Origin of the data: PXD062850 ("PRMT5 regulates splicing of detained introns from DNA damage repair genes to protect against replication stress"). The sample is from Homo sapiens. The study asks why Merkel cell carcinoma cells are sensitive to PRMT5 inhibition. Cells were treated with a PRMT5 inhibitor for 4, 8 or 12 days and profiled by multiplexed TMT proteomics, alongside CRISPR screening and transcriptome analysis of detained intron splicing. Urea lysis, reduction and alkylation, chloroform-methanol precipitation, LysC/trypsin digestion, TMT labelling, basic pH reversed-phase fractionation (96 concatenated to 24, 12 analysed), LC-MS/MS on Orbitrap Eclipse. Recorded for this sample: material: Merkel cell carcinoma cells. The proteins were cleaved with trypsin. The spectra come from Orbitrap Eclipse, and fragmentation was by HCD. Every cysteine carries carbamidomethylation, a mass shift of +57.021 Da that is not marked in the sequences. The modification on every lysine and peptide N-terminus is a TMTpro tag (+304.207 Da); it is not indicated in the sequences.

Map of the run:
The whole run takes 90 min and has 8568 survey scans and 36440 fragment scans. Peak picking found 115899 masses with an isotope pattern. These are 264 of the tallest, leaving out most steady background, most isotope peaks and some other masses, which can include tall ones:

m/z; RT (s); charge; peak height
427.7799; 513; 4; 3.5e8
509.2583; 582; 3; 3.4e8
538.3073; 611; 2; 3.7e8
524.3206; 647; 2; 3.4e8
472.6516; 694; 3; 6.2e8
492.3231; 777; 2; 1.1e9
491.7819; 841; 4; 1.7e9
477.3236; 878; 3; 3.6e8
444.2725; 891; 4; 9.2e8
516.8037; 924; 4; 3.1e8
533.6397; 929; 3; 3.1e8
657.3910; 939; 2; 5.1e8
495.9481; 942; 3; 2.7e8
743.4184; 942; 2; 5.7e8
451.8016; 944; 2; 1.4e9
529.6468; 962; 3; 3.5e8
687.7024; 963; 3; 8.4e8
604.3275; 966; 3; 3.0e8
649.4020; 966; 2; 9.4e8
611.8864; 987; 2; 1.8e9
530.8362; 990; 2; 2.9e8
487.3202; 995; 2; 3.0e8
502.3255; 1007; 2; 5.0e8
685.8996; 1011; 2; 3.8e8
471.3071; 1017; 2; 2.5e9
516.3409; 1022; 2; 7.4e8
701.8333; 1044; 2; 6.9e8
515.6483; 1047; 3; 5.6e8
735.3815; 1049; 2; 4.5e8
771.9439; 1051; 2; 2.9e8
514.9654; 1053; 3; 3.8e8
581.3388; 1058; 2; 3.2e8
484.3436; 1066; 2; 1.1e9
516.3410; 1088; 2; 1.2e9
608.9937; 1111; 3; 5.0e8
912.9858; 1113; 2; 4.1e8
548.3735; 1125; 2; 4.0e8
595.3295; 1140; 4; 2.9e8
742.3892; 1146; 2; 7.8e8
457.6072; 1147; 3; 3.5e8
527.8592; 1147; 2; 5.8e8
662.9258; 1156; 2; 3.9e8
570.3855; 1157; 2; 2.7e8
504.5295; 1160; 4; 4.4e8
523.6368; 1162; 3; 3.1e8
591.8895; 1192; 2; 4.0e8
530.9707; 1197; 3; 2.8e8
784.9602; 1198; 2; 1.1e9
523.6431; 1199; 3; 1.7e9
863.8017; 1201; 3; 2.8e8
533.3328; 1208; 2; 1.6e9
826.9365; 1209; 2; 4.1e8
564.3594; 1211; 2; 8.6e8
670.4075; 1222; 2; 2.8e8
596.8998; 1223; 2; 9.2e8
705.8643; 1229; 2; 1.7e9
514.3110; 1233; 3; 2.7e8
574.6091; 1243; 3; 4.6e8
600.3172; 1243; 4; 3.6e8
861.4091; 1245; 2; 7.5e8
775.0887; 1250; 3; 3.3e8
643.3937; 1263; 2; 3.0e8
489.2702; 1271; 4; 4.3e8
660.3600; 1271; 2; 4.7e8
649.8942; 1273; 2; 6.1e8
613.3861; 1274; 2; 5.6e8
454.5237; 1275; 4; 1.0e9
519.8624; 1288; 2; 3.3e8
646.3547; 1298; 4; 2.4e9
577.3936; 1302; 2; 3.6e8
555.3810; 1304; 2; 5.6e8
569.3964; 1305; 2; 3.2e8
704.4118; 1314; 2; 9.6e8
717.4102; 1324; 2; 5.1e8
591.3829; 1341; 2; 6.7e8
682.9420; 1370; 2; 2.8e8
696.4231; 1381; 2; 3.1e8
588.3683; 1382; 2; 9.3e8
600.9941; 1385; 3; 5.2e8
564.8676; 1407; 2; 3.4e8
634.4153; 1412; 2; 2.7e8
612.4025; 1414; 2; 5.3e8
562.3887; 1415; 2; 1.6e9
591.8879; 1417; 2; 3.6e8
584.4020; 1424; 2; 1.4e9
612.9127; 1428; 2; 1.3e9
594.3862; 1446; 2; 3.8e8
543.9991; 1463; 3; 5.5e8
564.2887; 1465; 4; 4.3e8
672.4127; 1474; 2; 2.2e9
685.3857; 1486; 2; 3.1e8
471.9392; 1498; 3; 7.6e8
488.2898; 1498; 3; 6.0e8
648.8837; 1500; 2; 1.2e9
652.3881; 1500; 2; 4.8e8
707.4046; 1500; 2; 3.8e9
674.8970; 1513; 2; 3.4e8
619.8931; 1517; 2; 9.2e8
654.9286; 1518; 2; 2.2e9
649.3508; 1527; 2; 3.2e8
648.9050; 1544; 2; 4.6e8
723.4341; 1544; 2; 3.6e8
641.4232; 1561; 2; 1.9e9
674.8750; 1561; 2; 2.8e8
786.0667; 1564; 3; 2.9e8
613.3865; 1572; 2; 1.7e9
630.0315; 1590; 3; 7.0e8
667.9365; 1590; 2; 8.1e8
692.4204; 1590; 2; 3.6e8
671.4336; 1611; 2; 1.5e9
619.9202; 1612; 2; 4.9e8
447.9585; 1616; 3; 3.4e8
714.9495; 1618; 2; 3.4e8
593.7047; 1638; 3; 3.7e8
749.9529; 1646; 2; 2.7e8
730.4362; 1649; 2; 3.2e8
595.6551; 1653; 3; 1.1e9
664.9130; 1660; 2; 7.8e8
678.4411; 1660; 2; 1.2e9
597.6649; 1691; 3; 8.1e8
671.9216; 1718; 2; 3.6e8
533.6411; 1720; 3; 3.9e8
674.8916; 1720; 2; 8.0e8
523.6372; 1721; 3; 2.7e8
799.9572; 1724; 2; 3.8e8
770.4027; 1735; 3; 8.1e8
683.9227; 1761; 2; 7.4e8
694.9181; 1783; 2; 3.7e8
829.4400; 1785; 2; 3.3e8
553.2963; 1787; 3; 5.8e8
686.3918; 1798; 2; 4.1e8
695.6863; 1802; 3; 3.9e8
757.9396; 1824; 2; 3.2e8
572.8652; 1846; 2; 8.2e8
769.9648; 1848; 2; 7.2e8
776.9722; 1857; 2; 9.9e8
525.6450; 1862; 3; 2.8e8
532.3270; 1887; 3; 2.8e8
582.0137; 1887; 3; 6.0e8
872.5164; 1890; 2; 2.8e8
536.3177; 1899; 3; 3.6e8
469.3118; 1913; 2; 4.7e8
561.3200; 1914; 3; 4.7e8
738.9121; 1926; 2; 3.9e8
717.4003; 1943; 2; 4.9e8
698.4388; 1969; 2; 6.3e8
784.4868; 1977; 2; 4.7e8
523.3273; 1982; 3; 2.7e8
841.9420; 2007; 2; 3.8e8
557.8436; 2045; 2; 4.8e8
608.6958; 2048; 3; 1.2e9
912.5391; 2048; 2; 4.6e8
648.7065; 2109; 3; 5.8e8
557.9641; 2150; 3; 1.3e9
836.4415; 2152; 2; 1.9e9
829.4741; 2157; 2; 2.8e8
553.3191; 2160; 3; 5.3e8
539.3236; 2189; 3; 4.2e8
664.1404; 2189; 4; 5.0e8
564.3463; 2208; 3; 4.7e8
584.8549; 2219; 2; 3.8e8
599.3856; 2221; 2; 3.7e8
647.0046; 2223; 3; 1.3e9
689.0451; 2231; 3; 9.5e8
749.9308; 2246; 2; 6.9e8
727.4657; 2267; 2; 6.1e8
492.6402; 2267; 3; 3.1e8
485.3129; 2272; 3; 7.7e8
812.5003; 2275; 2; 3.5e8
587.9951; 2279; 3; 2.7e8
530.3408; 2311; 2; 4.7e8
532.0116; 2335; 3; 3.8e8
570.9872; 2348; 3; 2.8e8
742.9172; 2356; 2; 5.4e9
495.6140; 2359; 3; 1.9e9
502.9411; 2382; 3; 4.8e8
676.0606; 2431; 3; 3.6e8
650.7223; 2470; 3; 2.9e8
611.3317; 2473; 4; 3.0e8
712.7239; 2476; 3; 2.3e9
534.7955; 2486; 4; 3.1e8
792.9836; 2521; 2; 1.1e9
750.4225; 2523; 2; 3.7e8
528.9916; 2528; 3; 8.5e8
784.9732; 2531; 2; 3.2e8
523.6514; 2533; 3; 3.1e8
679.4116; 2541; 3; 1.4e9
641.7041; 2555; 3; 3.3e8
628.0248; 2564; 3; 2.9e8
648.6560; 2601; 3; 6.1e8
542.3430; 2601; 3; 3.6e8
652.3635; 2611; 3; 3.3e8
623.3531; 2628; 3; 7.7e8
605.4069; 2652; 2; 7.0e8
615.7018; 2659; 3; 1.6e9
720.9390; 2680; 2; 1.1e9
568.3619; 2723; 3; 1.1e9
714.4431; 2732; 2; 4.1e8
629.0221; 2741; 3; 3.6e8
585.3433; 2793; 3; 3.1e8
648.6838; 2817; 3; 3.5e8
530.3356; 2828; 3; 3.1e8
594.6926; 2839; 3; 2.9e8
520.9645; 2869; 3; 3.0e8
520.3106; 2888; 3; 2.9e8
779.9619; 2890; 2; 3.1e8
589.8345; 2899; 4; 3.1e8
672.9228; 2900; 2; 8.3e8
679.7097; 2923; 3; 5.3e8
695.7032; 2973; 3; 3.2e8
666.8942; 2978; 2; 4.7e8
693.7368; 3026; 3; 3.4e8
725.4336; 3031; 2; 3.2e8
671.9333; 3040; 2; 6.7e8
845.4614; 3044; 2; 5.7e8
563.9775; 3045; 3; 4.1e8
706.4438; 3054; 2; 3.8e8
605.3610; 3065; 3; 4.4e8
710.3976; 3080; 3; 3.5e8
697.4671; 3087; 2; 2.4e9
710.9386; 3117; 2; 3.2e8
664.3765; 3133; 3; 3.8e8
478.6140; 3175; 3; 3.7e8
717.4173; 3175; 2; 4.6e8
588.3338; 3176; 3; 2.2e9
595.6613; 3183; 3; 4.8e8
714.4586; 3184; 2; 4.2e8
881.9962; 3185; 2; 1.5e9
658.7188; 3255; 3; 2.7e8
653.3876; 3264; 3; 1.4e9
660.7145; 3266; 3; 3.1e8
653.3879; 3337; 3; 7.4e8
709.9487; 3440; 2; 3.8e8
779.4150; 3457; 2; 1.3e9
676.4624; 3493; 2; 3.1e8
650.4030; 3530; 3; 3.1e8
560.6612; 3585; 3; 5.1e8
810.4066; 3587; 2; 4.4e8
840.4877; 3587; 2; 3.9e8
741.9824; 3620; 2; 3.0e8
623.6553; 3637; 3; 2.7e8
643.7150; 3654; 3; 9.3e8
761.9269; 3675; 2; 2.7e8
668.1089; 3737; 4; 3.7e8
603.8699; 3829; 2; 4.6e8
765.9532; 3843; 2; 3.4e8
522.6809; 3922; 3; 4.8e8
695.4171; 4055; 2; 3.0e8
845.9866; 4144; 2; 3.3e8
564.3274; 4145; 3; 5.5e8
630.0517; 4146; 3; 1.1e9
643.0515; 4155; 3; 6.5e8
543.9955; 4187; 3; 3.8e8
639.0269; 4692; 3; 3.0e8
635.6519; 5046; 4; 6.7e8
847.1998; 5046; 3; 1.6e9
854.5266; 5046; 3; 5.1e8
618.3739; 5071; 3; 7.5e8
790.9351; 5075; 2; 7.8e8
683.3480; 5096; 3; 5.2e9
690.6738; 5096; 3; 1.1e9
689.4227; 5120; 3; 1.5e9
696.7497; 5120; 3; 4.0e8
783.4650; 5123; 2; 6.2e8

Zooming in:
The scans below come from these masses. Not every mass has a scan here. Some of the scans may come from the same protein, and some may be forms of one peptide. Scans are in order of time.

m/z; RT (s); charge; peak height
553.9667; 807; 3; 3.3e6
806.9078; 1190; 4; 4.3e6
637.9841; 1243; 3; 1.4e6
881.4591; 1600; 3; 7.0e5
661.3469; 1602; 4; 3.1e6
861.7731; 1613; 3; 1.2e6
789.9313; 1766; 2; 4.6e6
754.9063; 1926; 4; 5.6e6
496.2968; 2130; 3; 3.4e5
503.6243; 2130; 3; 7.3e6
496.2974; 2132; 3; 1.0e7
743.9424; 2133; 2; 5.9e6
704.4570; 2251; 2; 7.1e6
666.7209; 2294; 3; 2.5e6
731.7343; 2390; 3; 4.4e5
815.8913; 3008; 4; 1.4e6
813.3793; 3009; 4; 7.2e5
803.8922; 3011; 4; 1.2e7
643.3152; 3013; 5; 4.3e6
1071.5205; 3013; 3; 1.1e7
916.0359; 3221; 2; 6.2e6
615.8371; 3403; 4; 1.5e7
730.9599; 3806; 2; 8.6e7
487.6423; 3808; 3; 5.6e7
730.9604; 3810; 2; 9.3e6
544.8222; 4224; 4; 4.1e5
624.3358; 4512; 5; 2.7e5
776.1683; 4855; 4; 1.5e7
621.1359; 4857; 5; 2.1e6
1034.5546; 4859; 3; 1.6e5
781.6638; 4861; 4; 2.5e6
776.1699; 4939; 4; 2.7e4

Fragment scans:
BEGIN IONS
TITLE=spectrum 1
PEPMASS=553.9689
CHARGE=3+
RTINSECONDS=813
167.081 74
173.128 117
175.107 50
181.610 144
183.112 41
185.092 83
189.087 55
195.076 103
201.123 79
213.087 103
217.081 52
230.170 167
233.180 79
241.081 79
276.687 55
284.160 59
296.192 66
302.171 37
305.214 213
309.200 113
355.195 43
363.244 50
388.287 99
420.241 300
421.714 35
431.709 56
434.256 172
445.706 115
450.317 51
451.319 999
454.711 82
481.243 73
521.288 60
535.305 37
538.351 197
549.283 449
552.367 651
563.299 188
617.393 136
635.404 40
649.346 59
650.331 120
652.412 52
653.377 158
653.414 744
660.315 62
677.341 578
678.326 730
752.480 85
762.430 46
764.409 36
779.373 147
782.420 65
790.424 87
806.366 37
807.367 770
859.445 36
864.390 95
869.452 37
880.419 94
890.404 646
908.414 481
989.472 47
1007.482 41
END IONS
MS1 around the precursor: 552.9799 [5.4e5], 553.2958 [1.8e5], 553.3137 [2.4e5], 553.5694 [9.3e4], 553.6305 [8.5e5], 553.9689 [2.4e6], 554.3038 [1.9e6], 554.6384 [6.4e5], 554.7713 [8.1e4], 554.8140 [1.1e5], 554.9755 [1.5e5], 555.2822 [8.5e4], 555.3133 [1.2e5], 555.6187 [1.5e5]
Annotated peaks:
| m/z | ion |
|---|---|
| 173.128 | internal-TV-CO |
| 183.112 | internal-TV-H2O |
| 201.123 | internal-TV |
| 276.687 | y2(2+) |
| 284.160 | internal-TVT-H2O |
| 302.171 | internal-TVT |
| 305.214 | tag ion |
| 420.241 | b1 |
| 451.319 | y1 |
| 521.288 | a2 |
| 549.283 | b2 |
| 552.367 | y2 |
| 635.404 | y3-H2O |
| 650.331 | a3 |
| 653.414 | y3 |
| 660.315 | b3-H2O |
| 678.326 | b3 |
| 752.480 | y4 |
| 779.373 | a4 |
| 807.367 | b4 |
| 880.419 | a5 |
| 890.404 | b5-H2O |
| 908.414 | b5 |
| 989.472 | b6-H2O |
| 1007.482 | b6 |
Peptide: DEEETVTTK
Probability: 99%
Source protein: Clathrin interactor 1 (CLINT1, Q14677)

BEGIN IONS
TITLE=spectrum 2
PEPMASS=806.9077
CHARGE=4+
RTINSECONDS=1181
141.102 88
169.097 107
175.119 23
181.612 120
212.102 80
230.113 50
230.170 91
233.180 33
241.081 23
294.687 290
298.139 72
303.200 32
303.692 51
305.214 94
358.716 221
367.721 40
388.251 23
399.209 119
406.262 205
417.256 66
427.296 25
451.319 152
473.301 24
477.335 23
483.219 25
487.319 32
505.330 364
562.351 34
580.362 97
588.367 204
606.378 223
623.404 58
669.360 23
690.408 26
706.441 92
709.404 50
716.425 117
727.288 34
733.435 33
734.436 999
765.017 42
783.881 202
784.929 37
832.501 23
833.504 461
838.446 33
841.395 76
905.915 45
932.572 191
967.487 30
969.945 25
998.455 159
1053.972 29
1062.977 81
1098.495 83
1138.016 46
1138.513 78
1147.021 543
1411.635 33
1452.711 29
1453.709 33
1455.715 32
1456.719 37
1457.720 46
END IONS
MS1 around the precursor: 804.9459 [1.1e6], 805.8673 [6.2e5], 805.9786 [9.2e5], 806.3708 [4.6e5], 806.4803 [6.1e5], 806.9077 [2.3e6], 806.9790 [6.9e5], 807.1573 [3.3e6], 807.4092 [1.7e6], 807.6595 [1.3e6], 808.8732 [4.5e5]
Annotated peaks: none made
Peptide: not identified

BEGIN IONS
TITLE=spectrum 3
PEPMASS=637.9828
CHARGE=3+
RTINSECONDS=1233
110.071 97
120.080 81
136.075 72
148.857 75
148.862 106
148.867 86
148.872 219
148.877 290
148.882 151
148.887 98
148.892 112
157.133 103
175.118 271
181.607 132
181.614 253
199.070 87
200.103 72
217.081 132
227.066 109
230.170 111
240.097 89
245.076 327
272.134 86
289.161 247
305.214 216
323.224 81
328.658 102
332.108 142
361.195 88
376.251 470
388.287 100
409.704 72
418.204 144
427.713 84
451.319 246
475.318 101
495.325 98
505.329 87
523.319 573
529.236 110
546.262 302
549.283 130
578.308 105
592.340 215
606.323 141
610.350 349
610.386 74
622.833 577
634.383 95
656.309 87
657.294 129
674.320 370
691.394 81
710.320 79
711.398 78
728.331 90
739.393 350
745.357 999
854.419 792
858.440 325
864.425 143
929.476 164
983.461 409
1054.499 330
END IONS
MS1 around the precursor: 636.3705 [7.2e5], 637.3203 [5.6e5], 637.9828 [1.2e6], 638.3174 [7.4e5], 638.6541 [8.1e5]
Annotated peaks:
| m/z | ion |
|---|---|
| 120.080 | imm F |
| 175.118 | y1 |
| 199.070 | internal-SE-H2O |
| 200.103 | internal-AQ |
| 217.081 | internal-SE |
| 227.066 | internal-ED-H2O |
| 245.076 | internal-ED |
| 272.134 | y2-NH3 |
| 289.161 | y2 |
| 305.214 | tag ion |
| 328.658 | y5-H2O(2+) |
| 332.108 | internal-SED |
| 376.251 | b1 |
| 418.204 | y3 |
| 495.325 | a2 |
| 523.319 | b2 |
| 529.236 | y4-NH3 |
| 546.262 | y4 |
| 592.340 | b3-H2O |
| 610.350 | b3 |
| 656.309 | y5-H2O |
| 657.294 | y5-NH3 |
| 674.320 | y5 |
| 711.398 | a4 |
| 728.331 | y6-NH3 |
| 739.393 | b4 |
| 745.357 | y6 |
| 854.419 | b5 |
| 858.440 | y7 |
| 929.476 | y8 |
| 983.461 | b6 |
| 1054.499 | b7 |
Peptide: AFSEDEALAQQENR
Probability: 99%
Source protein: Rho GTPase-activating protein 39 (ARHGAP39, Q9C0H5)

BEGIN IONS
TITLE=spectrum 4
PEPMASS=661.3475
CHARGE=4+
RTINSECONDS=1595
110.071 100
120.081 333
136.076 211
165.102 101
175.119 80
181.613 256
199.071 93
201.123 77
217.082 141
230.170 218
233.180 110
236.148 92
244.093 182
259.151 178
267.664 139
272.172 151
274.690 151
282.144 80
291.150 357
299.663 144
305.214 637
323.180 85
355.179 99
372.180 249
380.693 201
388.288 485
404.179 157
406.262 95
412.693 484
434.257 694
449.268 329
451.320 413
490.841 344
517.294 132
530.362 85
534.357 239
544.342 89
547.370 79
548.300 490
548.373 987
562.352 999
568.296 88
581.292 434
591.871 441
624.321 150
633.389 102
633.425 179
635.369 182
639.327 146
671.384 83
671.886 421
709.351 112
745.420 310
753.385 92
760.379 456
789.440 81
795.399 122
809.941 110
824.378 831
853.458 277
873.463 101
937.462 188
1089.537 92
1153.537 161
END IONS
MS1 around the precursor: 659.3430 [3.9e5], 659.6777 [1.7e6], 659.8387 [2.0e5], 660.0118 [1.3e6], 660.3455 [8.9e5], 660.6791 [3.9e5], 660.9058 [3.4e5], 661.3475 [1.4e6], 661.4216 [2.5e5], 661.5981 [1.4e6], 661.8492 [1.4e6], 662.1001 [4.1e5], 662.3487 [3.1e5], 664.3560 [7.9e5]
Annotated peaks:
| m/z | ion |
|---|---|
| 120.081 | imm F |
| 199.071 | internal-SE-H2O |
| 201.123 | internal-LS |
| 217.082 | internal-SE |
| 244.093 | internal-QD |
| 274.690 | y2(2+) |
| 305.214 | tag ion |
| 406.262 | a1 |
| 434.257 | b1 |
| 451.320 | y1 |
| 490.841 | y3(2+) |
| 517.294 | b2-CH4SO |
| 530.362 | y2-H2O |
| 548.373 | y2 |
| 581.292 | b2 |
| 591.871 | y5(2+) |
| 635.369 | internal-SDK |
| 671.886 | y6(2+) |
| 709.351 | b3 |
| 745.420 | y7(2+) |
| 760.379 | b4-CH4SO |
| 795.399 | internal-CSDK |
| 809.941 | y8(2+) |
| 824.378 | b4 |
| 853.458 | y9(2+) |
| 873.463 | b5-CH4SO |
| 937.462 | b5 |
| 1089.537 | b7-CH4SO |
| 1153.537 | b7 |
Peptide: EM(ox)QDLSEFCSDKPK
Probability: 99%
Source protein: PAT complex subunit CCDC47 (CCDC47, Q96A33)

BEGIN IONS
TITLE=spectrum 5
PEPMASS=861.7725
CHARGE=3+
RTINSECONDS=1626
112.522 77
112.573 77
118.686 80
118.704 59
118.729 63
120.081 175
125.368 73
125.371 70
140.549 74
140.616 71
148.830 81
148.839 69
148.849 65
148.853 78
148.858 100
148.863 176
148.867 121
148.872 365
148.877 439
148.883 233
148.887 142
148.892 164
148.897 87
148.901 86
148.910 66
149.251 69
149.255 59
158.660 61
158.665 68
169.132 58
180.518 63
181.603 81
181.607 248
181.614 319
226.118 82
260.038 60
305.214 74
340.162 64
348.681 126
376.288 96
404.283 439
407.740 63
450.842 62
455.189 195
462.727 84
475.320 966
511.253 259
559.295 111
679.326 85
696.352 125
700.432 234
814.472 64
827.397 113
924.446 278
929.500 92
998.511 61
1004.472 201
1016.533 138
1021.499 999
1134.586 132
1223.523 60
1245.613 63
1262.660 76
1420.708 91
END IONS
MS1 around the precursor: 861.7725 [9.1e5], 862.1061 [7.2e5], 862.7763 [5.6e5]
Annotated peaks:
| m/z | ion |
|---|---|
| 120.081 | imm F |
| 226.118 | internal-PQ |
| 305.214 | tag ion |
| 340.162 | internal-PQN |
| 348.681 | y5(2+) |
| 376.288 | a1 |
| 404.283 | b1 |
| 455.189 | internal-PQND |
| 462.727 | y7(2+) |
| 475.320 | b2 |
| 511.253 | y8(2+) |
| 559.295 | y4 |
| 679.326 | y5-NH3 |
| 696.352 | y5 |
| 700.432 | b4 |
| 814.472 | b5 |
| 827.397 | y6 |
| 924.446 | y7 |
| 929.500 | b6 |
| 1004.472 | y8-NH3 |
| 1016.533 | b7 |
| 1021.499 | y8 |
| 1134.586 | y9 |
| 1245.613 | y10-NH3 |
| 1420.708 | y12 |
Peptide: VAPQNDSFGTQLPPMHQQQR
Probability: 99%
Source protein: a variant or close relative of Far upstream element-binding protein 1 (FUBP1, Q96AE4)

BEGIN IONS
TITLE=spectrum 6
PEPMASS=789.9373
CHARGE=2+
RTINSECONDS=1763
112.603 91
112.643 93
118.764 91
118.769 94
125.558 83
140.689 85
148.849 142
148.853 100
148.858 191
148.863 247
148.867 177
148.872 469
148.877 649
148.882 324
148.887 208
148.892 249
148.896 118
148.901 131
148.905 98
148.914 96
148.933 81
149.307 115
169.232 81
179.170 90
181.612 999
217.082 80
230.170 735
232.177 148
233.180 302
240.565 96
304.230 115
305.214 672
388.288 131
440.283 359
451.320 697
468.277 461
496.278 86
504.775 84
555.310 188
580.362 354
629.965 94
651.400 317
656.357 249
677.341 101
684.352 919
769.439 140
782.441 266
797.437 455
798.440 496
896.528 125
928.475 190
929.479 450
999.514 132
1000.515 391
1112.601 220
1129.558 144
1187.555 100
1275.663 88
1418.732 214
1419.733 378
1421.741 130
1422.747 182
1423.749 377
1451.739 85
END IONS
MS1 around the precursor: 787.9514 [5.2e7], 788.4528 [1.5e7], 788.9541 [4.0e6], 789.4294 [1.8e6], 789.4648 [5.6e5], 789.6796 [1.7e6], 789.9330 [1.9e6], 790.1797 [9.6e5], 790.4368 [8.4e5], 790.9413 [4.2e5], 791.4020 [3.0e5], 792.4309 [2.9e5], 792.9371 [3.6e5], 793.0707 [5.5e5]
Annotated peaks:
| m/z | ion |
|---|---|
| 305.214 | tag ion |
| 440.283 | a1 |
| 451.320 | y1 |
| 468.277 | b1 |
| 555.310 | b2 |
| 580.362 | y2 |
| 651.400 | y3 |
| 656.357 | a3 |
| 684.352 | b3 |
| 769.439 | a4 |
| 782.441 | y4 |
| 797.437 | b4 |
| 928.475 | b5 |
| 999.514 | b6 |
Peptide: YSEIMAEK
Probability: 99%
Source protein: Deoxynucleotidyltransferase terminal-interacting protein 2 (DNTTIP2, Q5QJE6)

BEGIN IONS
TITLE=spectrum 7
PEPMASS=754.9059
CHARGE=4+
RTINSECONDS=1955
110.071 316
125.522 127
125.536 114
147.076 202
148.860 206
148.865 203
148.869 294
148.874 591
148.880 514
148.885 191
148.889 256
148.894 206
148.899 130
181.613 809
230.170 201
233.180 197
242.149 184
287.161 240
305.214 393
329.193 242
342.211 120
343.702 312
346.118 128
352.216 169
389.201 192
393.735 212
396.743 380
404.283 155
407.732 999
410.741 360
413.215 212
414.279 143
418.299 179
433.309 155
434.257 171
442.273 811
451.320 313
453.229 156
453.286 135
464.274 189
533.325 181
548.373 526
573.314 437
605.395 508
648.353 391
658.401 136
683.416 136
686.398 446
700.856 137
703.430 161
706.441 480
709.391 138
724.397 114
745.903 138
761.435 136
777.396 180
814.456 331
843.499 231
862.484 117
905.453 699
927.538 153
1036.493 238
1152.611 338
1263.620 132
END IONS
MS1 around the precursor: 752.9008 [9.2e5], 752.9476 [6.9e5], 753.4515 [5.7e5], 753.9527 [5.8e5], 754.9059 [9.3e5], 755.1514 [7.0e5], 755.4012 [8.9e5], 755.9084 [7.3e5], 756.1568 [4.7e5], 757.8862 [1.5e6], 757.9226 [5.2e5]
Annotated peaks:
| m/z | ion |
|---|---|
| 110.071 | imm H |
| 287.161 | b2(2+) |
| 305.214 | tag ion |
| 343.702 | b3(2+) |
| 346.118 | internal-CNA |
| 407.732 | b4(2+) |
| 414.279 | a1 |
| 433.309 | y1-H2O |
| 442.273 | b1 |
| 451.320 | y1 |
| 464.274 | b5(2+) |
| 548.373 | y2 |
| 573.314 | b2 |
| 605.395 | y3 |
| 658.401 | a3 |
| 686.398 | b3 |
| 700.856 | b9(2+) |
| 706.441 | y4 |
| 709.391 | y10(2+) |
| 814.456 | b4 |
| 843.499 | y5 |
| 927.538 | b5 |
Peptide: HMLQLQCNAQAMTTIQHTGPK
Probability: 90%
Source protein: Protein-lysine N-methyltransferase SMYD4 (SMYD4, Q8IYR2)

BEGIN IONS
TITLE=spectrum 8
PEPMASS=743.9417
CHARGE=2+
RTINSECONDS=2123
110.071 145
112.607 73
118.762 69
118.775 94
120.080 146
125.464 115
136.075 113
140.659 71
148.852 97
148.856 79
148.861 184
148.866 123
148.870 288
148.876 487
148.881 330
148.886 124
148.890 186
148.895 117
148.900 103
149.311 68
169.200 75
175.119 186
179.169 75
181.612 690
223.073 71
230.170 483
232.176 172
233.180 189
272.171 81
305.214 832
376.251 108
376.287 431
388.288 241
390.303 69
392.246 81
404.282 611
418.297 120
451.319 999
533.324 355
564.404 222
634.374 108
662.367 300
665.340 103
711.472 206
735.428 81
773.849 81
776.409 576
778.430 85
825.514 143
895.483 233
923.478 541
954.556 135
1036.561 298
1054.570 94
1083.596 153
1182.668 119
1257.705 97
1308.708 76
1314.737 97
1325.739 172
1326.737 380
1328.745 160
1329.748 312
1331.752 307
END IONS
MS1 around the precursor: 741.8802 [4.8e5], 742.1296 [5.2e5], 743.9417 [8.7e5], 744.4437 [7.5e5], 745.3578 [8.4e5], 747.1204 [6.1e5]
Annotated peaks:
| m/z | ion |
|---|---|
| 120.080 | imm F |
| 305.214 | tag ion |
| 376.287 | a1 |
| 404.282 | b1 |
| 451.319 | y1 |
| 533.324 | b2 |
| 564.404 | y2 |
| 634.374 | a3 |
| 662.367 | b3 |
| 711.472 | y3 |
| 735.428 | precursor-NH3(2+) |
| 776.409 | b4 |
| 825.514 | y4 |
| 895.483 | a5 |
| 923.478 | b5 |
| 954.556 | y5 |
| 1036.561 | b6 |
| 1083.596 | y6 |
Peptide: VEENFLK
Probability: 99%
Source protein: PAT complex subunit CCDC47 (CCDC47, Q96A33)

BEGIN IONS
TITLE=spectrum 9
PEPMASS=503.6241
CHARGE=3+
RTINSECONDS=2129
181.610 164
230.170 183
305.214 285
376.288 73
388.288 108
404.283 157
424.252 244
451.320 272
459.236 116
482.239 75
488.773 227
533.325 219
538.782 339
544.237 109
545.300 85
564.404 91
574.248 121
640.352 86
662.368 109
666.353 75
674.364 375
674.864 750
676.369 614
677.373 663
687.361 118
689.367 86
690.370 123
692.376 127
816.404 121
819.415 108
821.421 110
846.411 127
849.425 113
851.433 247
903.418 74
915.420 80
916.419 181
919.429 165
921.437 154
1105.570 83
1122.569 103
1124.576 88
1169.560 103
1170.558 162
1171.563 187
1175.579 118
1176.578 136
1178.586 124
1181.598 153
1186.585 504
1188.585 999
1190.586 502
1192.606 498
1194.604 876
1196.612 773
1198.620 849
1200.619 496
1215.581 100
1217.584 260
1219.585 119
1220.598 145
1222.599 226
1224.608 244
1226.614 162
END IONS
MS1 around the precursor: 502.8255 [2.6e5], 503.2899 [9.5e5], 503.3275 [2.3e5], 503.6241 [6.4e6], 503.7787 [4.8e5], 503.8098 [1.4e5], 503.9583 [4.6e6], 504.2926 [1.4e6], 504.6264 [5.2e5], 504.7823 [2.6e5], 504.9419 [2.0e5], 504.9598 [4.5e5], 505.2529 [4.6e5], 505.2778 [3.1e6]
Annotated peaks: none made
Peptide: unidentified

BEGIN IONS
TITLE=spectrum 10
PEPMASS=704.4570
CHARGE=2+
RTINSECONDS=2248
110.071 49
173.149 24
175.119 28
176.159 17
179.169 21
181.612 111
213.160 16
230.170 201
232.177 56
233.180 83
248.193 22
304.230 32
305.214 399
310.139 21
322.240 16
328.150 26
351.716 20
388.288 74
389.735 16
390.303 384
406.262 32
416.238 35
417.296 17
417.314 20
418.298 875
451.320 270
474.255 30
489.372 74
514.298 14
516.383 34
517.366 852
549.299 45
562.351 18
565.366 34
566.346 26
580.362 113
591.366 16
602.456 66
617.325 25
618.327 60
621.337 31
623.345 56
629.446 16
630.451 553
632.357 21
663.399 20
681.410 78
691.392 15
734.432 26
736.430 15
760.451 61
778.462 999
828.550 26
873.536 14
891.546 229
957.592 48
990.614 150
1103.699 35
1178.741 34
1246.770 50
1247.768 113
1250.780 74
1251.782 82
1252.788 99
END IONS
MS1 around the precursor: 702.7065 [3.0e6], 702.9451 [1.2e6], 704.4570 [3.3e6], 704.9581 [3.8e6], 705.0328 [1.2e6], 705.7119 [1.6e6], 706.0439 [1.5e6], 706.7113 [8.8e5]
Annotated peaks:
| m/z | ion |
|---|---|
| 213.160 | internal-VL |
| 305.214 | tag ion |
| 310.139 | internal-PTE-H2O |
| 328.150 | internal-PTE |
| 389.735 | y4(2+) |
| 390.303 | a1 |
| 418.298 | b1 |
| 451.320 | y1 |
| 489.372 | a2 |
| 517.366 | b2 |
| 562.351 | y2-H2O |
| 580.362 | y2 |
| 602.456 | a3 |
| 630.451 | b3 |
| 663.399 | y3-H2O |
| 681.410 | y3 |
| 760.451 | y4-H2O |
| 778.462 | y4 |
| 828.550 | b5 |
| 873.536 | y5-H2O |
| 891.546 | y5 |
| 957.592 | b6 |
| 990.614 | y6 |
Peptide: IVLPTEK
Probability: 99%
Source protein: Deoxynucleotidyltransferase terminal-interacting protein 2 (DNTTIP2, Q5QJE6)

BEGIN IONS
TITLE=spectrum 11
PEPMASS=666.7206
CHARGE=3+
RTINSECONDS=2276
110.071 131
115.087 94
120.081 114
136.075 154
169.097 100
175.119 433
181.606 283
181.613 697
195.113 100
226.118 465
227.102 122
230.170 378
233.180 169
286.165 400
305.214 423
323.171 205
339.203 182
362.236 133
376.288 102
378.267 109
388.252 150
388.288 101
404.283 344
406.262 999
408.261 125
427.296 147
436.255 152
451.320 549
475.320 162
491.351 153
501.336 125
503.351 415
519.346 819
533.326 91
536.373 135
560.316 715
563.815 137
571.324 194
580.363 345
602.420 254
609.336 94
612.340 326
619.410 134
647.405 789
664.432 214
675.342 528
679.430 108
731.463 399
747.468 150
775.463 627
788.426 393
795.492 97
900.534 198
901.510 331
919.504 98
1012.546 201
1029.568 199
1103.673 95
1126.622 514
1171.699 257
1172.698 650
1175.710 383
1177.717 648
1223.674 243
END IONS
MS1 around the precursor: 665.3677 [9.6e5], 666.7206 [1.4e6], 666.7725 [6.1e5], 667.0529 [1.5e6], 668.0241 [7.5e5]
Annotated peaks:
| m/z | ion |
|---|---|
| 175.119 | y1 |
| 195.113 | internal-PP |
| 226.118 | internal-QP |
| 305.214 | tag ion |
| 323.171 | internal-QPP |
| 339.203 | internal-PQL |
| 378.267 | a1 |
| 406.262 | b1 |
| 436.255 | internal-PPQL |
| 491.351 | a2 |
| 501.336 | b2-H2O |
| 519.346 | b2 |
| 560.316 | y5 |
| 563.815 | y10(2+) |
| 612.340 | y11(2+) |
| 619.410 | a3 |
| 647.405 | b3 |
| 675.342 | y6 |
| 747.468 | a4 |
| 775.463 | b4 |
| 788.426 | y7 |
| 901.510 | y8 |
| 1012.546 | y9-NH3 |
| 1029.568 | y9 |
| 1126.622 | y10 |
| 1223.674 | y11 |
Peptide: TIQQPPQLIDSANIR
Probability: 90%
Source protein: Histone-lysine N-methyltransferase NSD3 (NSD3, Q9BZ95)

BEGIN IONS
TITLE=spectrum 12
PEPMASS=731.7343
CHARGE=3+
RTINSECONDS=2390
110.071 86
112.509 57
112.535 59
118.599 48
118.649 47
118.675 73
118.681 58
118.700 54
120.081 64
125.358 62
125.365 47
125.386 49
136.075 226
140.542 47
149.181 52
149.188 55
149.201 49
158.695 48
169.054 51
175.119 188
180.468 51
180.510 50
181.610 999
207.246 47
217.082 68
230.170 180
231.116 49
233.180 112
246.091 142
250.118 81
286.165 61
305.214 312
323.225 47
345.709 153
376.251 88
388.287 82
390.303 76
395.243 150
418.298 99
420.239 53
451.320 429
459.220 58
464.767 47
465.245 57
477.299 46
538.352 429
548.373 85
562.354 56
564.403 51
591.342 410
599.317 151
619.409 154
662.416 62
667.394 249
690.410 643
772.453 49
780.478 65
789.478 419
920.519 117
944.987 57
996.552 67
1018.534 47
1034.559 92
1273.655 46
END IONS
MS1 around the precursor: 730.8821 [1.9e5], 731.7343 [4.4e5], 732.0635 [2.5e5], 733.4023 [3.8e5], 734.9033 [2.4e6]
Annotated peaks:
| m/z | ion |
|---|---|
| 136.075 | imm Y |
| 217.082 | internal-SE |
| 231.116 | internal-VM |
| 246.091 | internal-MN |
| 305.214 | tag ion |
| 376.251 | b1 |
| 451.320 | y1 |
| 477.299 | b2 |
| 538.352 | y2 |
| 591.342 | b3 |
| 662.416 | a4 |
| 667.394 | y3 |
| 690.410 | b4 |
| 772.453 | b5-NH3 |
| 780.478 | y4 |
| 789.478 | b5 |
| 920.519 | b6 |
| 996.552 | y6 |
| 1034.559 | b7 |
| 1273.655 | y8 |
Peptide: ATNVVMNYSEIESK
Probability: 90%
Source protein: Clathrin interactor 1 (CLINT1, Q14677)

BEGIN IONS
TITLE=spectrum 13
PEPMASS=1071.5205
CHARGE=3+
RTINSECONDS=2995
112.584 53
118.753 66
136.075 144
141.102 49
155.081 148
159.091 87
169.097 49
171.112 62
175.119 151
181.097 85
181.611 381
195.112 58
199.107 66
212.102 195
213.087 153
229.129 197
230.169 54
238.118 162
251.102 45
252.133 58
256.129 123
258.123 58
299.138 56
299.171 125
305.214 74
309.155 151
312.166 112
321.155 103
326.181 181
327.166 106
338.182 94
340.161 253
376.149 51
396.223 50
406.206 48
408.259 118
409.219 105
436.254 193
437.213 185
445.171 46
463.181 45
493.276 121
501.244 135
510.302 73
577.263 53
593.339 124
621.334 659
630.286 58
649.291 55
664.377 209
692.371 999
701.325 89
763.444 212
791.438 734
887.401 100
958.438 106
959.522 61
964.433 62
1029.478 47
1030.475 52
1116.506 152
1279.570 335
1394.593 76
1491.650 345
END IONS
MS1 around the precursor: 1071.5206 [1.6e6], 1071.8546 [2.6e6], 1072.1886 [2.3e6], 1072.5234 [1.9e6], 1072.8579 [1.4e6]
Annotated peaks:
| m/z | ion |
|---|---|
| 136.075 | imm Y |
| 141.102 | internal-PA-CO |
| 155.081 | internal-PG |
| 159.091 | imm W |
| 169.097 | internal-PA |
| 171.112 | internal-AV |
| 175.119 | y1 |
| 181.097 | internal-PT-H2O |
| 195.112 | internal-PP |
| 199.107 | internal-PT |
| 212.102 | internal-PGG |
| 213.087 | internal-PD |
| 238.118 | internal-PTG-H2O |
| 251.102 | internal-YS |
| 252.133 | internal-PPG |
| 256.129 | internal-PTG |
| 258.123 | internal-AW |
| 299.171 | internal-QAV |
| 305.214 | tag ion |
| 309.155 | internal-PPGG |
| 321.155 | y2-NH3 |
| 327.166 | internal-APTG |
| 338.182 | y2 |
| 340.161 | internal-PGGQ |
| 376.149 | internal-PDY |
| 396.223 | internal-QAVP |
| 408.259 | a1 |
| 436.254 | b1 |
| 437.213 | internal-PPGGQ |
| 463.181 | internal-PDYS |
| 493.276 | b2 |
| 501.244 | y3 |
| 593.339 | a3 |
| 621.334 | b3 |
| 630.286 | y4 |
| 664.377 | a4 |
| 692.371 | b4 |
| 701.325 | y5 |
| 763.444 | a5 |
| 791.438 | b5 |
| 887.401 | y6 |
| 958.438 | y7 |
| 959.522 | b7 |
| 964.433 | y17(2+) |
| 1029.478 | y8 |
| 1030.475 | y8 13C |
| 1116.506 | y9 |
| 1279.570 | y10 |
| 1394.593 | y11 |
| 1491.650 | y12 |
Peptide: MGQAVPAPTGAPPGGQPDYSAAWAEYYR
Probability: 99%
Source protein: Far upstream element-binding protein 1 (FUBP1, Q96AE4)

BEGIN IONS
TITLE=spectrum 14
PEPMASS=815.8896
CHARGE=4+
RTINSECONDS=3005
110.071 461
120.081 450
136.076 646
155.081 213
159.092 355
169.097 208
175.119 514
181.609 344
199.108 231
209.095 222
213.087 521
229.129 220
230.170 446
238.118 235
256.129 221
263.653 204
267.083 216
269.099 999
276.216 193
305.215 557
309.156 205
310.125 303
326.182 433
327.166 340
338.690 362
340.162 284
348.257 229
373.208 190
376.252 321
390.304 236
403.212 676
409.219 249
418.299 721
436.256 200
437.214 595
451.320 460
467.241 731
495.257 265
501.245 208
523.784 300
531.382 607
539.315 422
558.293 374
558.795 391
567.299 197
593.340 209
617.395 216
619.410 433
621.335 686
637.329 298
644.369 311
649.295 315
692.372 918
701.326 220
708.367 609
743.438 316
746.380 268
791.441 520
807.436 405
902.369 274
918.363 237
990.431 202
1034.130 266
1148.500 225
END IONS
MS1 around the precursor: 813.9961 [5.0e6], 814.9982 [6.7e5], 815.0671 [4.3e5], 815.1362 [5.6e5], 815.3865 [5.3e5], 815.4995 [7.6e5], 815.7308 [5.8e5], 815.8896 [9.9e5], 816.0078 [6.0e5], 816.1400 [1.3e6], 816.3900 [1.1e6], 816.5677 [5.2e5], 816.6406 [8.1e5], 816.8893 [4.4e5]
Annotated peaks:
| m/z | ion |
|---|---|
| 136.076 | imm Y |
| 159.092 | imm W |
| 175.119 | y1 |
| 305.215 | tag ion |
| 501.245 | y3 |
| 637.329 | b3 |
| 644.369 | b4-CH4SO |
| 701.326 | y5 |
| 708.367 | b4 |
| 743.438 | b5-CH4SO |
| 807.436 | b5 |
| 902.369 | y6-NH3 |
| 990.431 | y7 |
| 1148.500 | y9 |
Peptide: M(ox)GQAVPAPTGAPPGGQPDYSAAW(diox)AEYYR
Probability: 30%
Other candidates: MGQAVPAPTGAPP(ox)GGQPDYSAAW(diox)AEYYR (5%)
The site of the modification is ambiguous.
Source protein: Far upstream element-binding protein 1 (FUBP1, Q96AE4), if the peptide is right

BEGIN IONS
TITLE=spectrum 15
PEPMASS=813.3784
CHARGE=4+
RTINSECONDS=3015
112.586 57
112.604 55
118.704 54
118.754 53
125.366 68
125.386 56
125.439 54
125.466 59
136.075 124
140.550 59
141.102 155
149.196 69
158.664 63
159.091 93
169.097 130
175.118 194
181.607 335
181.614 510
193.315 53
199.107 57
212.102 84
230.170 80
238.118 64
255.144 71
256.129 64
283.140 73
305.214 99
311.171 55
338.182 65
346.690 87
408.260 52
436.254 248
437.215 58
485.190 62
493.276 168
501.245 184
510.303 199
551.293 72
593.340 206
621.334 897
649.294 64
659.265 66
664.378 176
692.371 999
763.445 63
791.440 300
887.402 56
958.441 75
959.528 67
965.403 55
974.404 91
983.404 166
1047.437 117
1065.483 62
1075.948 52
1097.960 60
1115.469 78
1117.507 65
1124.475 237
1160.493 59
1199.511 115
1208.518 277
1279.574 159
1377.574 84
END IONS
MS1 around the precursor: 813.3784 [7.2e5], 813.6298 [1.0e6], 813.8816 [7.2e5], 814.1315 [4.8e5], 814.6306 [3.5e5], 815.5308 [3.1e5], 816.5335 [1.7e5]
Compared with scan 13, this peptide measures about 37.94 Da heavier. Shared peaks include that scan's b5, b7, y1, y2, y3, y6, y7 and y10. Shifted by that mass, divided by the ion's charge: that scan's y17(2+) to 983.404.
Annotated peaks:
| m/z | ion |
|---|---|
| 136.075 | imm Y |
| 141.102 | internal-PA-CO |
| 159.091 | imm W |
| 169.097 | internal-PA |
| 175.118 | y1 |
| 199.107 | internal-PT |
| 212.102 | internal-PGG |
| 238.118 | internal-PTG-H2O |
| 256.129 | internal-PTG |
| 283.140 | internal-GQP |
| 305.214 | tag ion |
| 338.182 | y2 |
| 408.260 | a1 |
| 436.254 | b1 |
| 437.215 | internal-PPGGQ |
| 493.276 | b2 |
| 501.245 | y3 |
| 593.340 | a3 |
| 621.334 | b3 |
| 664.378 | a4 |
| 692.371 | b4 |
| 763.445 | a5 |
| 791.440 | b5 |
| 887.402 | y6 |
| 958.441 | y7 |
| 959.528 | b7 |
| 974.404 | y17-H2O(2+) |
| 983.404 | y17(2+) |
| 1047.437 | y19(2+) |
| 1097.960 | y20(2+) |
| 1279.574 | y10 |
Peptide: MGQAVPAPTGAPPGGQPDYSAAWAEYYR, carrying a calcium ion in place of two protons (+37.947 Da) at an undetermined site
Probability: 90%
Source protein: Far upstream element-binding protein 1 (FUBP1, Q96AE4)

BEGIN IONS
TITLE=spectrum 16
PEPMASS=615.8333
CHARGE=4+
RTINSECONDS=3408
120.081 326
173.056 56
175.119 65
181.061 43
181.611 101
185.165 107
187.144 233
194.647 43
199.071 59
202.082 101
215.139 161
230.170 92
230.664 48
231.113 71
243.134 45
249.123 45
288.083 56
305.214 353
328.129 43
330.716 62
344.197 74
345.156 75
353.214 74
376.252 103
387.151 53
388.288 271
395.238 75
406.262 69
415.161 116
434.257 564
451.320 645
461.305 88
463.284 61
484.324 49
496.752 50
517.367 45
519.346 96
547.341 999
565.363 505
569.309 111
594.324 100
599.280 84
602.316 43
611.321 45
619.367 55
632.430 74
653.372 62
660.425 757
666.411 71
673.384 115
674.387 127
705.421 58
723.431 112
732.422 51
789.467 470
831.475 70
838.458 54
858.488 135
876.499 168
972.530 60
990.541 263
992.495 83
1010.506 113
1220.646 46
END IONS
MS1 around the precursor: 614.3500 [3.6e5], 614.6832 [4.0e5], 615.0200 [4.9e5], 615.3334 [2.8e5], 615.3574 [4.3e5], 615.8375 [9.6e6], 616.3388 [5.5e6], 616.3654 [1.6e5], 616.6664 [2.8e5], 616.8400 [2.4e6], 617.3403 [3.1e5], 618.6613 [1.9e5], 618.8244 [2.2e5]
Annotated peaks:
| m/z | ion |
|---|---|
| 120.081 | imm F |
| 173.056 | internal-GD |
| 187.144 | internal-TL-CO |
| 202.082 | internal-SN |
| 215.139 | internal-TL |
| 231.113 | internal-FT-H2O |
| 243.134 | internal-LE |
| 249.123 | internal-FT |
| 288.083 | internal-GDD |
| 305.214 | tag ion |
| 353.214 | y4-H2O(2+) |
| 387.151 | internal-VGDD |
| 406.262 | a1 |
| 434.257 | b1 |
| 451.320 | y1 |
| 496.752 | y7-H2O(2+) |
| 519.346 | a2 |
| 547.341 | b2 |
| 565.363 | y2 |
| 632.430 | a3 |
| 660.425 | b3 |
| 666.411 | y3 |
| 705.421 | y4-H2O |
| 723.431 | y4 |
| 789.467 | b4 |
| 838.458 | y5 |
| 858.488 | b5-H2O |
| 876.499 | b5 |
| 972.530 | b6-H2O |
| 990.541 | b6 |
| 992.495 | y7-H2O |
| 1010.506 | y7 |
| 1220.646 | b8-H2O |
Peptide: ELLESNFTLVGDDGTNK
Probability: 99%
Source protein: PAT complex subunit CCDC47 (CCDC47, Q96A33)

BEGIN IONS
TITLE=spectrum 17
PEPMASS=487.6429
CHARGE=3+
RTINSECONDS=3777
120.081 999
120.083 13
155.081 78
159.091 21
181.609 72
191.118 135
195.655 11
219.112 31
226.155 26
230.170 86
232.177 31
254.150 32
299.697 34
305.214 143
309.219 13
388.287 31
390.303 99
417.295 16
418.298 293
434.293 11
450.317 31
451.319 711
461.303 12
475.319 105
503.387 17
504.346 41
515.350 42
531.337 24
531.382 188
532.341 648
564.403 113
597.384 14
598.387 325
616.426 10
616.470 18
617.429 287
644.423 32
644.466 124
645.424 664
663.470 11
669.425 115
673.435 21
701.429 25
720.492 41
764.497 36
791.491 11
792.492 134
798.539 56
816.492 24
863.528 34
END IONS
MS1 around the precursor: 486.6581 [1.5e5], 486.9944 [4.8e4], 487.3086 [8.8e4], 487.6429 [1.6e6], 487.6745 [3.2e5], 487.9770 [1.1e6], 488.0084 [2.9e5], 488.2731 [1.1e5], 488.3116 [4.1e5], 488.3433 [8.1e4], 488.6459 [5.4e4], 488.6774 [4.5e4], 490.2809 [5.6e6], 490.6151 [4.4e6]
Annotated peaks:
| m/z | ion |
|---|---|
| 120.081 | imm F |
| 191.118 | internal-FA-CO |
| 219.112 | internal-FA |
| 299.697 | y2(2+) |
| 305.214 | tag ion |
| 390.303 | a1 |
| 418.298 | b1 |
| 434.293 | y1-NH3 |
| 451.319 | y1 |
| 475.319 | b2 |
| 504.346 | a3 |
| 532.341 | b3 |
| 598.387 | y2 |
| 617.429 | a4 |
| 645.424 | b4 |
| 669.425 | y3 |
| 764.497 | a5 |
| 792.492 | b5 |
| 816.492 | y4 |
| 863.528 | b6 |
Peptide: IGGIFAFK
Probability: 99%
Source protein: Sterol carrier protein 2 (SCP2, P22307)

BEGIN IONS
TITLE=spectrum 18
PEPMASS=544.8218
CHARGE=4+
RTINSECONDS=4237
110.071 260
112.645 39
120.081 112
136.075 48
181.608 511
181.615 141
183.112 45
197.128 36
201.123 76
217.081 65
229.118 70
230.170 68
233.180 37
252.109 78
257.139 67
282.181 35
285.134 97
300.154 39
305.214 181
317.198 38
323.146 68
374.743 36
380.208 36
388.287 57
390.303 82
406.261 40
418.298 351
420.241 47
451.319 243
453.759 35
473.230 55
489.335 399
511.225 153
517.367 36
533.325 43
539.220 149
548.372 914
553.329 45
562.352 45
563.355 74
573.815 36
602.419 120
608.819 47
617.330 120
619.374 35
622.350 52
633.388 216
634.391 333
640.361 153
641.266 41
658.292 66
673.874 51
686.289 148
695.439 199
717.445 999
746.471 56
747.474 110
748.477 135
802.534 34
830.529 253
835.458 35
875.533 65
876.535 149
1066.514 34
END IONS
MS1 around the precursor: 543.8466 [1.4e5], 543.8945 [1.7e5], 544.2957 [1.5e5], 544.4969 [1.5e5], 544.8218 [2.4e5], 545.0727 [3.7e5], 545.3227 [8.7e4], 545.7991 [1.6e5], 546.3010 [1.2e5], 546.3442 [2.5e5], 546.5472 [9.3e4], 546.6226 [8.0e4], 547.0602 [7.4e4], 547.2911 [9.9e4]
Annotated peaks:
| m/z | ion |
|---|---|
| 110.071 | imm H |
| 120.081 | imm F |
| 183.112 | internal-IS-H2O |
| 201.123 | internal-IS |
| 217.081 | internal-SE |
| 229.118 | internal-LD |
| 252.109 | internal-NH |
| 257.139 | internal-HF-CO |
| 285.134 | internal-HF |
| 300.154 | internal-ALD |
| 305.214 | tag ion |
| 323.146 | internal-ANH |
| 390.303 | a1 |
| 418.298 | b1 |
| 451.319 | y1 |
| 489.335 | b2 |
| 548.372 | y2 |
| 573.815 | y7(2+) |
| 602.419 | b3 |
| 608.819 | y8-NH3(2+) |
| 617.330 | y8(2+) |
| 673.874 | y9(2+) |
| 695.439 | y3 |
| 717.445 | b4 |
| 802.534 | a5 |
| 830.529 | b5 |
| 835.458 | y12-H2O(2+) |
Peptide: IALDLISEANHFPK
Probability: 99%
Source protein: Protein arginine N-methyltransferase 9 (PRMT9, Q6P2P2)

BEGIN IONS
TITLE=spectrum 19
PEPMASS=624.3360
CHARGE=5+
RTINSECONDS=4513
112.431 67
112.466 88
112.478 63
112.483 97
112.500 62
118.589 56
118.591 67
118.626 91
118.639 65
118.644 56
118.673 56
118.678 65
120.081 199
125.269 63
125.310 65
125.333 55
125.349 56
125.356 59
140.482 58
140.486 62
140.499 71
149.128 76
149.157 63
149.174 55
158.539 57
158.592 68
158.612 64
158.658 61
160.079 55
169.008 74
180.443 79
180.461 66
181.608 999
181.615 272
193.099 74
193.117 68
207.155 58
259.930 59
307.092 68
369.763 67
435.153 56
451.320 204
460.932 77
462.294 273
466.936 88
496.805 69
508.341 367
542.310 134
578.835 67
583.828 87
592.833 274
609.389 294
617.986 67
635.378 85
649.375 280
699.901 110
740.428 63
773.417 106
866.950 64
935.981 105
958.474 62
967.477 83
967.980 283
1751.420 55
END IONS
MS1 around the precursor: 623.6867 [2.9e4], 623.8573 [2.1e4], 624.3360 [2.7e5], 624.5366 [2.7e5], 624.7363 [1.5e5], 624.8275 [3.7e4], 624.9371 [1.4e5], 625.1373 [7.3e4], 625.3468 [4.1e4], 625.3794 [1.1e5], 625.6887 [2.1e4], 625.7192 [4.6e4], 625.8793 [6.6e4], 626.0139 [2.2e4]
Annotated peaks:
| m/z | ion |
|---|---|
| 120.081 | imm F |
| 435.153 | internal-TM(ox)AD |
| 451.320 | y1 |
| 462.294 | b3(2+) |
| 508.341 | y2 |
| 542.310 | b4(2+) |
| 583.828 | b5-H2O(2+) |
| 592.833 | b5(2+) |
| 609.389 | y3 |
| 649.375 | b6(2+) |
| 699.901 | b7(2+) |
| 740.428 | y4 |
| 773.417 | b8(2+) |
| 958.474 | b12-H2O(2+) |
| 967.477 | b12(2+) |
Peptide: KADCTITM(ox)ADSDFLALMTGK
Probability: 99%
Source protein: Sterol carrier protein 2 (SCP2, P22307)

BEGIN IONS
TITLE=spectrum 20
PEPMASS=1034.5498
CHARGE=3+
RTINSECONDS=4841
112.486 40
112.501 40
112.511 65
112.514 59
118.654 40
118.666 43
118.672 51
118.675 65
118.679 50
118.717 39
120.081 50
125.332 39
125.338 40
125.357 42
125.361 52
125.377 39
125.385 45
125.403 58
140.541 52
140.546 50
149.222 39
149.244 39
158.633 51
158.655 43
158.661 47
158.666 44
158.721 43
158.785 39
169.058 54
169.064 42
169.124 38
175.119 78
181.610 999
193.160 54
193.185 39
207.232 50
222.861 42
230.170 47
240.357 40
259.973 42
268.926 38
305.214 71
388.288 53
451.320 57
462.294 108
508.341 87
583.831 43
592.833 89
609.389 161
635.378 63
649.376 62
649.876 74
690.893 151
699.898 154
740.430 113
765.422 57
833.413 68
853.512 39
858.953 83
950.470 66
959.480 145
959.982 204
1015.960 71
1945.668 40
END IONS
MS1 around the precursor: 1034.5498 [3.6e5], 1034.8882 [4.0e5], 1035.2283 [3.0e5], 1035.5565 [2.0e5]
Compared with scan 19, the neutral mass is about 16.02 Da lighter. Shared peaks include that scan's b3(2+), b5(2+), b6(2+), b7(2+), y1, y2, y3 and y4. Moved by the same mass, divided by the ion's charge: scan 19's b8(2+) to 765.422, b12(2+) to 959.480.
Annotated peaks:
| m/z | ion |
|---|---|
| 120.081 | imm F |
| 305.214 | tag ion |
| 451.320 | y1 |
| 462.294 | b3(2+) |
| 508.341 | y2 |
| 583.831 | b5-H2O(2+) |
| 592.833 | b5(2+) |
| 609.389 | y3 |
| 649.376 | b6(2+) |
| 649.876 | b6(2+) 13C |
| 690.893 | b7-H2O(2+) |
| 699.898 | b7(2+) |
| 740.430 | y4 |
| 765.422 | b8(2+) |
| 853.512 | y5 |
| 950.470 | b12-H2O(2+) |
| 959.480 | b12(2+) |
| 959.982 | b12(2+) 13C |
Peptide: KADCTITMADSDFLALMTGK
Probability: 90%
Source protein: Sterol carrier protein 2 (SCP2, P22307)

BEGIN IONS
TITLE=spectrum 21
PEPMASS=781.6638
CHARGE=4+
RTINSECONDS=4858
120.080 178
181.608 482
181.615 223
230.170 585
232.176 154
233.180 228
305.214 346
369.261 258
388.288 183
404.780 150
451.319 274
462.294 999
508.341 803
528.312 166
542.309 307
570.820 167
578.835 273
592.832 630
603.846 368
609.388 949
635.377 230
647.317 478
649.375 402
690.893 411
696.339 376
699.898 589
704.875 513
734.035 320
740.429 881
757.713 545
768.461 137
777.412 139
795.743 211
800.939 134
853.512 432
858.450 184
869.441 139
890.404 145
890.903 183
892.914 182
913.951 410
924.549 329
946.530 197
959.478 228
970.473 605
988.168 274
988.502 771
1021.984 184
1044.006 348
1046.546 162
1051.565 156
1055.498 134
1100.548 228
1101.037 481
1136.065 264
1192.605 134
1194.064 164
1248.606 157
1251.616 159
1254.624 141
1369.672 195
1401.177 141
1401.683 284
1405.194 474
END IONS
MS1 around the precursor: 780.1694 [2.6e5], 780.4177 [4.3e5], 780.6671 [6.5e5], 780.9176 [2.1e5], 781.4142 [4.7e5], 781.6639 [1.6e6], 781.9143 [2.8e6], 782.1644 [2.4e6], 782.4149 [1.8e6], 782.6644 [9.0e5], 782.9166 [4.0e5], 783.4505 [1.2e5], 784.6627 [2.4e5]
Relative to scan 20, this peptide measures about 22.00 Da heavier. The peaks in common include scan 20's b5(2+), b6(2+), b7(2+), y1, y2, y3, y4 and y5. Shifted by that mass, divided by the ion's charge: scan 20's b12(2+) to 970.473.
Annotated peaks:
| m/z | ion |
|---|---|
| 120.080 | imm F |
| 305.214 | tag ion |
| 369.261 | b1(2+) |
| 404.780 | b2(2+) |
| 451.319 | y1 |
| 462.294 | b3(2+) |
| 508.341 | y2 |
| 542.309 | b4(2+) |
| 592.832 | b5(2+) |
| 609.388 | y3 |
| 649.375 | b6(2+) |
| 690.893 | b7-H2O(2+) |
| 699.898 | b7(2+) |
| 704.875 | y10(2+) |
| 740.429 | y4 |
| 777.412 | precursor-NH3(4+) |
| 800.939 | b9(2+) |
| 853.512 | y5 |
| 858.450 | b10(2+) |
| 913.951 | y14(2+) |
| 924.549 | y6 |
| 970.473 | b12(2+) |
| 1044.006 | b13(2+) |
| 1100.548 | b14(2+) |
| 1101.037 | y17(2+) |
| 1136.065 | b15(2+) |
| 1192.605 | b16(2+) |
| 1194.064 | y19(2+) |
Peptide: KADCTITMADSDFLALMTGK with a sodium ion in place of a proton (+21.982 Da); the site is not settled
Probability: 90%
Source protein: Sterol carrier protein 2 (SCP2, P22307)

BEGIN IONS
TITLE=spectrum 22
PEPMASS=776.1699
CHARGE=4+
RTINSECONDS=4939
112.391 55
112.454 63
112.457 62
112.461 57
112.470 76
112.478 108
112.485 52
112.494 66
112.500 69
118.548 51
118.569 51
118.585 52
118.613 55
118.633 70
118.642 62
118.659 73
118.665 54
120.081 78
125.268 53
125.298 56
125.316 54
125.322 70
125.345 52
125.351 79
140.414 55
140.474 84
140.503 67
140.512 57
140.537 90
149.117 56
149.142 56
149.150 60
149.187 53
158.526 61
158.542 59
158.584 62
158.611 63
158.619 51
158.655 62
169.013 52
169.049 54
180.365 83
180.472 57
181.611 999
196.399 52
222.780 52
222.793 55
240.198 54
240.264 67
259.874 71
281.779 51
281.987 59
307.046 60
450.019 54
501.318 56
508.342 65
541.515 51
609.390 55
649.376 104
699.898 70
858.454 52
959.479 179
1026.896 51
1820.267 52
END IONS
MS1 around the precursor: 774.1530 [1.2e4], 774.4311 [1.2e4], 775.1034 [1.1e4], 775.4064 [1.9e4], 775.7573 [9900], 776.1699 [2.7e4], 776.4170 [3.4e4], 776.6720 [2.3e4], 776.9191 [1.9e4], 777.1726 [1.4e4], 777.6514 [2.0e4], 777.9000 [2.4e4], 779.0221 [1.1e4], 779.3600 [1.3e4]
The same neutral mass as scan 20, at another charge, but 2 min later. The peaks in common include that scan's b6(2+), b7(2+), b12(2+), y2 and y3.
Annotated peaks:
| m/z | ion |
|---|---|
| 120.081 | imm F |
| 508.342 | y2 |
| 609.390 | y3 |
| 649.376 | b6(2+) |
| 699.898 | b7(2+) |
| 858.454 | b10(2+) |
| 959.479 | b12(2+) |
Peptide: KADCTITMADSDFLALMTGK
Probability: 90%
Source protein: Sterol carrier protein 2 (SCP2, P22307)

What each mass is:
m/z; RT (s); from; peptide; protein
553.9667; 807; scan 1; DEEETVTTK; CLINT1
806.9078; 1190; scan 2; unknown; -
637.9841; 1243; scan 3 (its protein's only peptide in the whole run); AFSEDEALAQQENR; ARHGAP39 (rests on one peptide)
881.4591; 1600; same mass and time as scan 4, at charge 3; EM(ox)QDLSEFCSDKPK; CCDC47
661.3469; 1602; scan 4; EM(ox)QDLSEFCSDKPK; CCDC47
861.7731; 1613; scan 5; VAPQNDSFGTQLPPMHQQQR; a variant or close relative of FUBP1
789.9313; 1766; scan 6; YSEIMAEK; DNTTIP2
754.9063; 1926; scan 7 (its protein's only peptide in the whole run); HMLQLQCNAQAMTTIQHTGPK; SMYD4 (rests on one peptide)
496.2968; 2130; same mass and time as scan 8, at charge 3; VEENFLK; CCDC47
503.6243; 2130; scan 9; unknown; -
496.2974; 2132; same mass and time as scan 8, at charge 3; VEENFLK; CCDC47
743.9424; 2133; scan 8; VEENFLK; CCDC47
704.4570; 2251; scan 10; IVLPTEK; DNTTIP2
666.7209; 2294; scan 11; TIQQPPQLIDSANIR; NSD3
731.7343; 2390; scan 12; ATNVVMNYSEIESK; CLINT1
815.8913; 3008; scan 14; M(ox)GQAVPAPTGAPPGGQPDYSAAW(diox)AEYYR (only a guess); FUBP1, if the peptide is right
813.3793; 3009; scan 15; MGQAVPAPTGAPPGGQPDYSAAWAEYYR, carrying a calcium ion in place of two protons (+37.947 Da) at an undetermined site; FUBP1
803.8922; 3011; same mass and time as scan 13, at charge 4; MGQAVPAPTGAPPGGQPDYSAAWAEYYR; FUBP1
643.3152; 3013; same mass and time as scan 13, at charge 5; MGQAVPAPTGAPPGGQPDYSAAWAEYYR; FUBP1
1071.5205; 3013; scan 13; MGQAVPAPTGAPPGGQPDYSAAWAEYYR; FUBP1
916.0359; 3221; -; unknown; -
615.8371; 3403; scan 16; ELLESNFTLVGDDGTNK; CCDC47
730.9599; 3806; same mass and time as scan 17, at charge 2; IGGIFAFK; SCP2
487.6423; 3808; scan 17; IGGIFAFK; SCP2
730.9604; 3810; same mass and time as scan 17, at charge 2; IGGIFAFK; SCP2
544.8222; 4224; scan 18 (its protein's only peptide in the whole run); IALDLISEANHFPK; PRMT9 (rests on one peptide)
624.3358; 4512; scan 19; KADCTITM(ox)ADSDFLALMTGK; SCP2
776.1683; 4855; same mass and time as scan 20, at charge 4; KADCTITMADSDFLALMTGK; SCP2
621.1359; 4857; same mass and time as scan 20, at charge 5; KADCTITMADSDFLALMTGK; SCP2
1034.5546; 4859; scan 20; KADCTITMADSDFLALMTGK; SCP2
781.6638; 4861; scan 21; KADCTITMADSDFLALMTGK with a sodium ion in place of a proton (+21.982 Da); the site is not settled; SCP2
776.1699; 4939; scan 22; KADCTITMADSDFLALMTGK; SCP2

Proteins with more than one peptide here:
- Scans 1 and 12: 2 peptides of Clathrin interactor 1 (CLINT1, Q14677). These scans cover residues 14-27 and 252-260 of its 625 residues.
- Scans 4, 8 and 16: 3 peptides of PAT complex subunit CCDC47 (CCDC47, Q96A33). These scans cover residues 173-189, 275-288 and 413-419 of its 483 residues.
- Scans 5, 13 and 15: 2 peptides of Far upstream element-binding protein 1 (FUBP1, Q96AE4) or of its close relatives. Scan 14 may belong here too.
- Scans 6 and 10: 2 peptides of Deoxynucleotidyltransferase terminal-interacting protein 2 (DNTTIP2, Q5QJE6). These scans cover residues 153-159 and 732-739 of its 756 residues.
- Scans 17, 19, 20, 21 and 22: 2 peptides of Sterol carrier protein 2 (SCP2, P22307). These scans cover residues 455-462 and 492-511 of its 547 residues.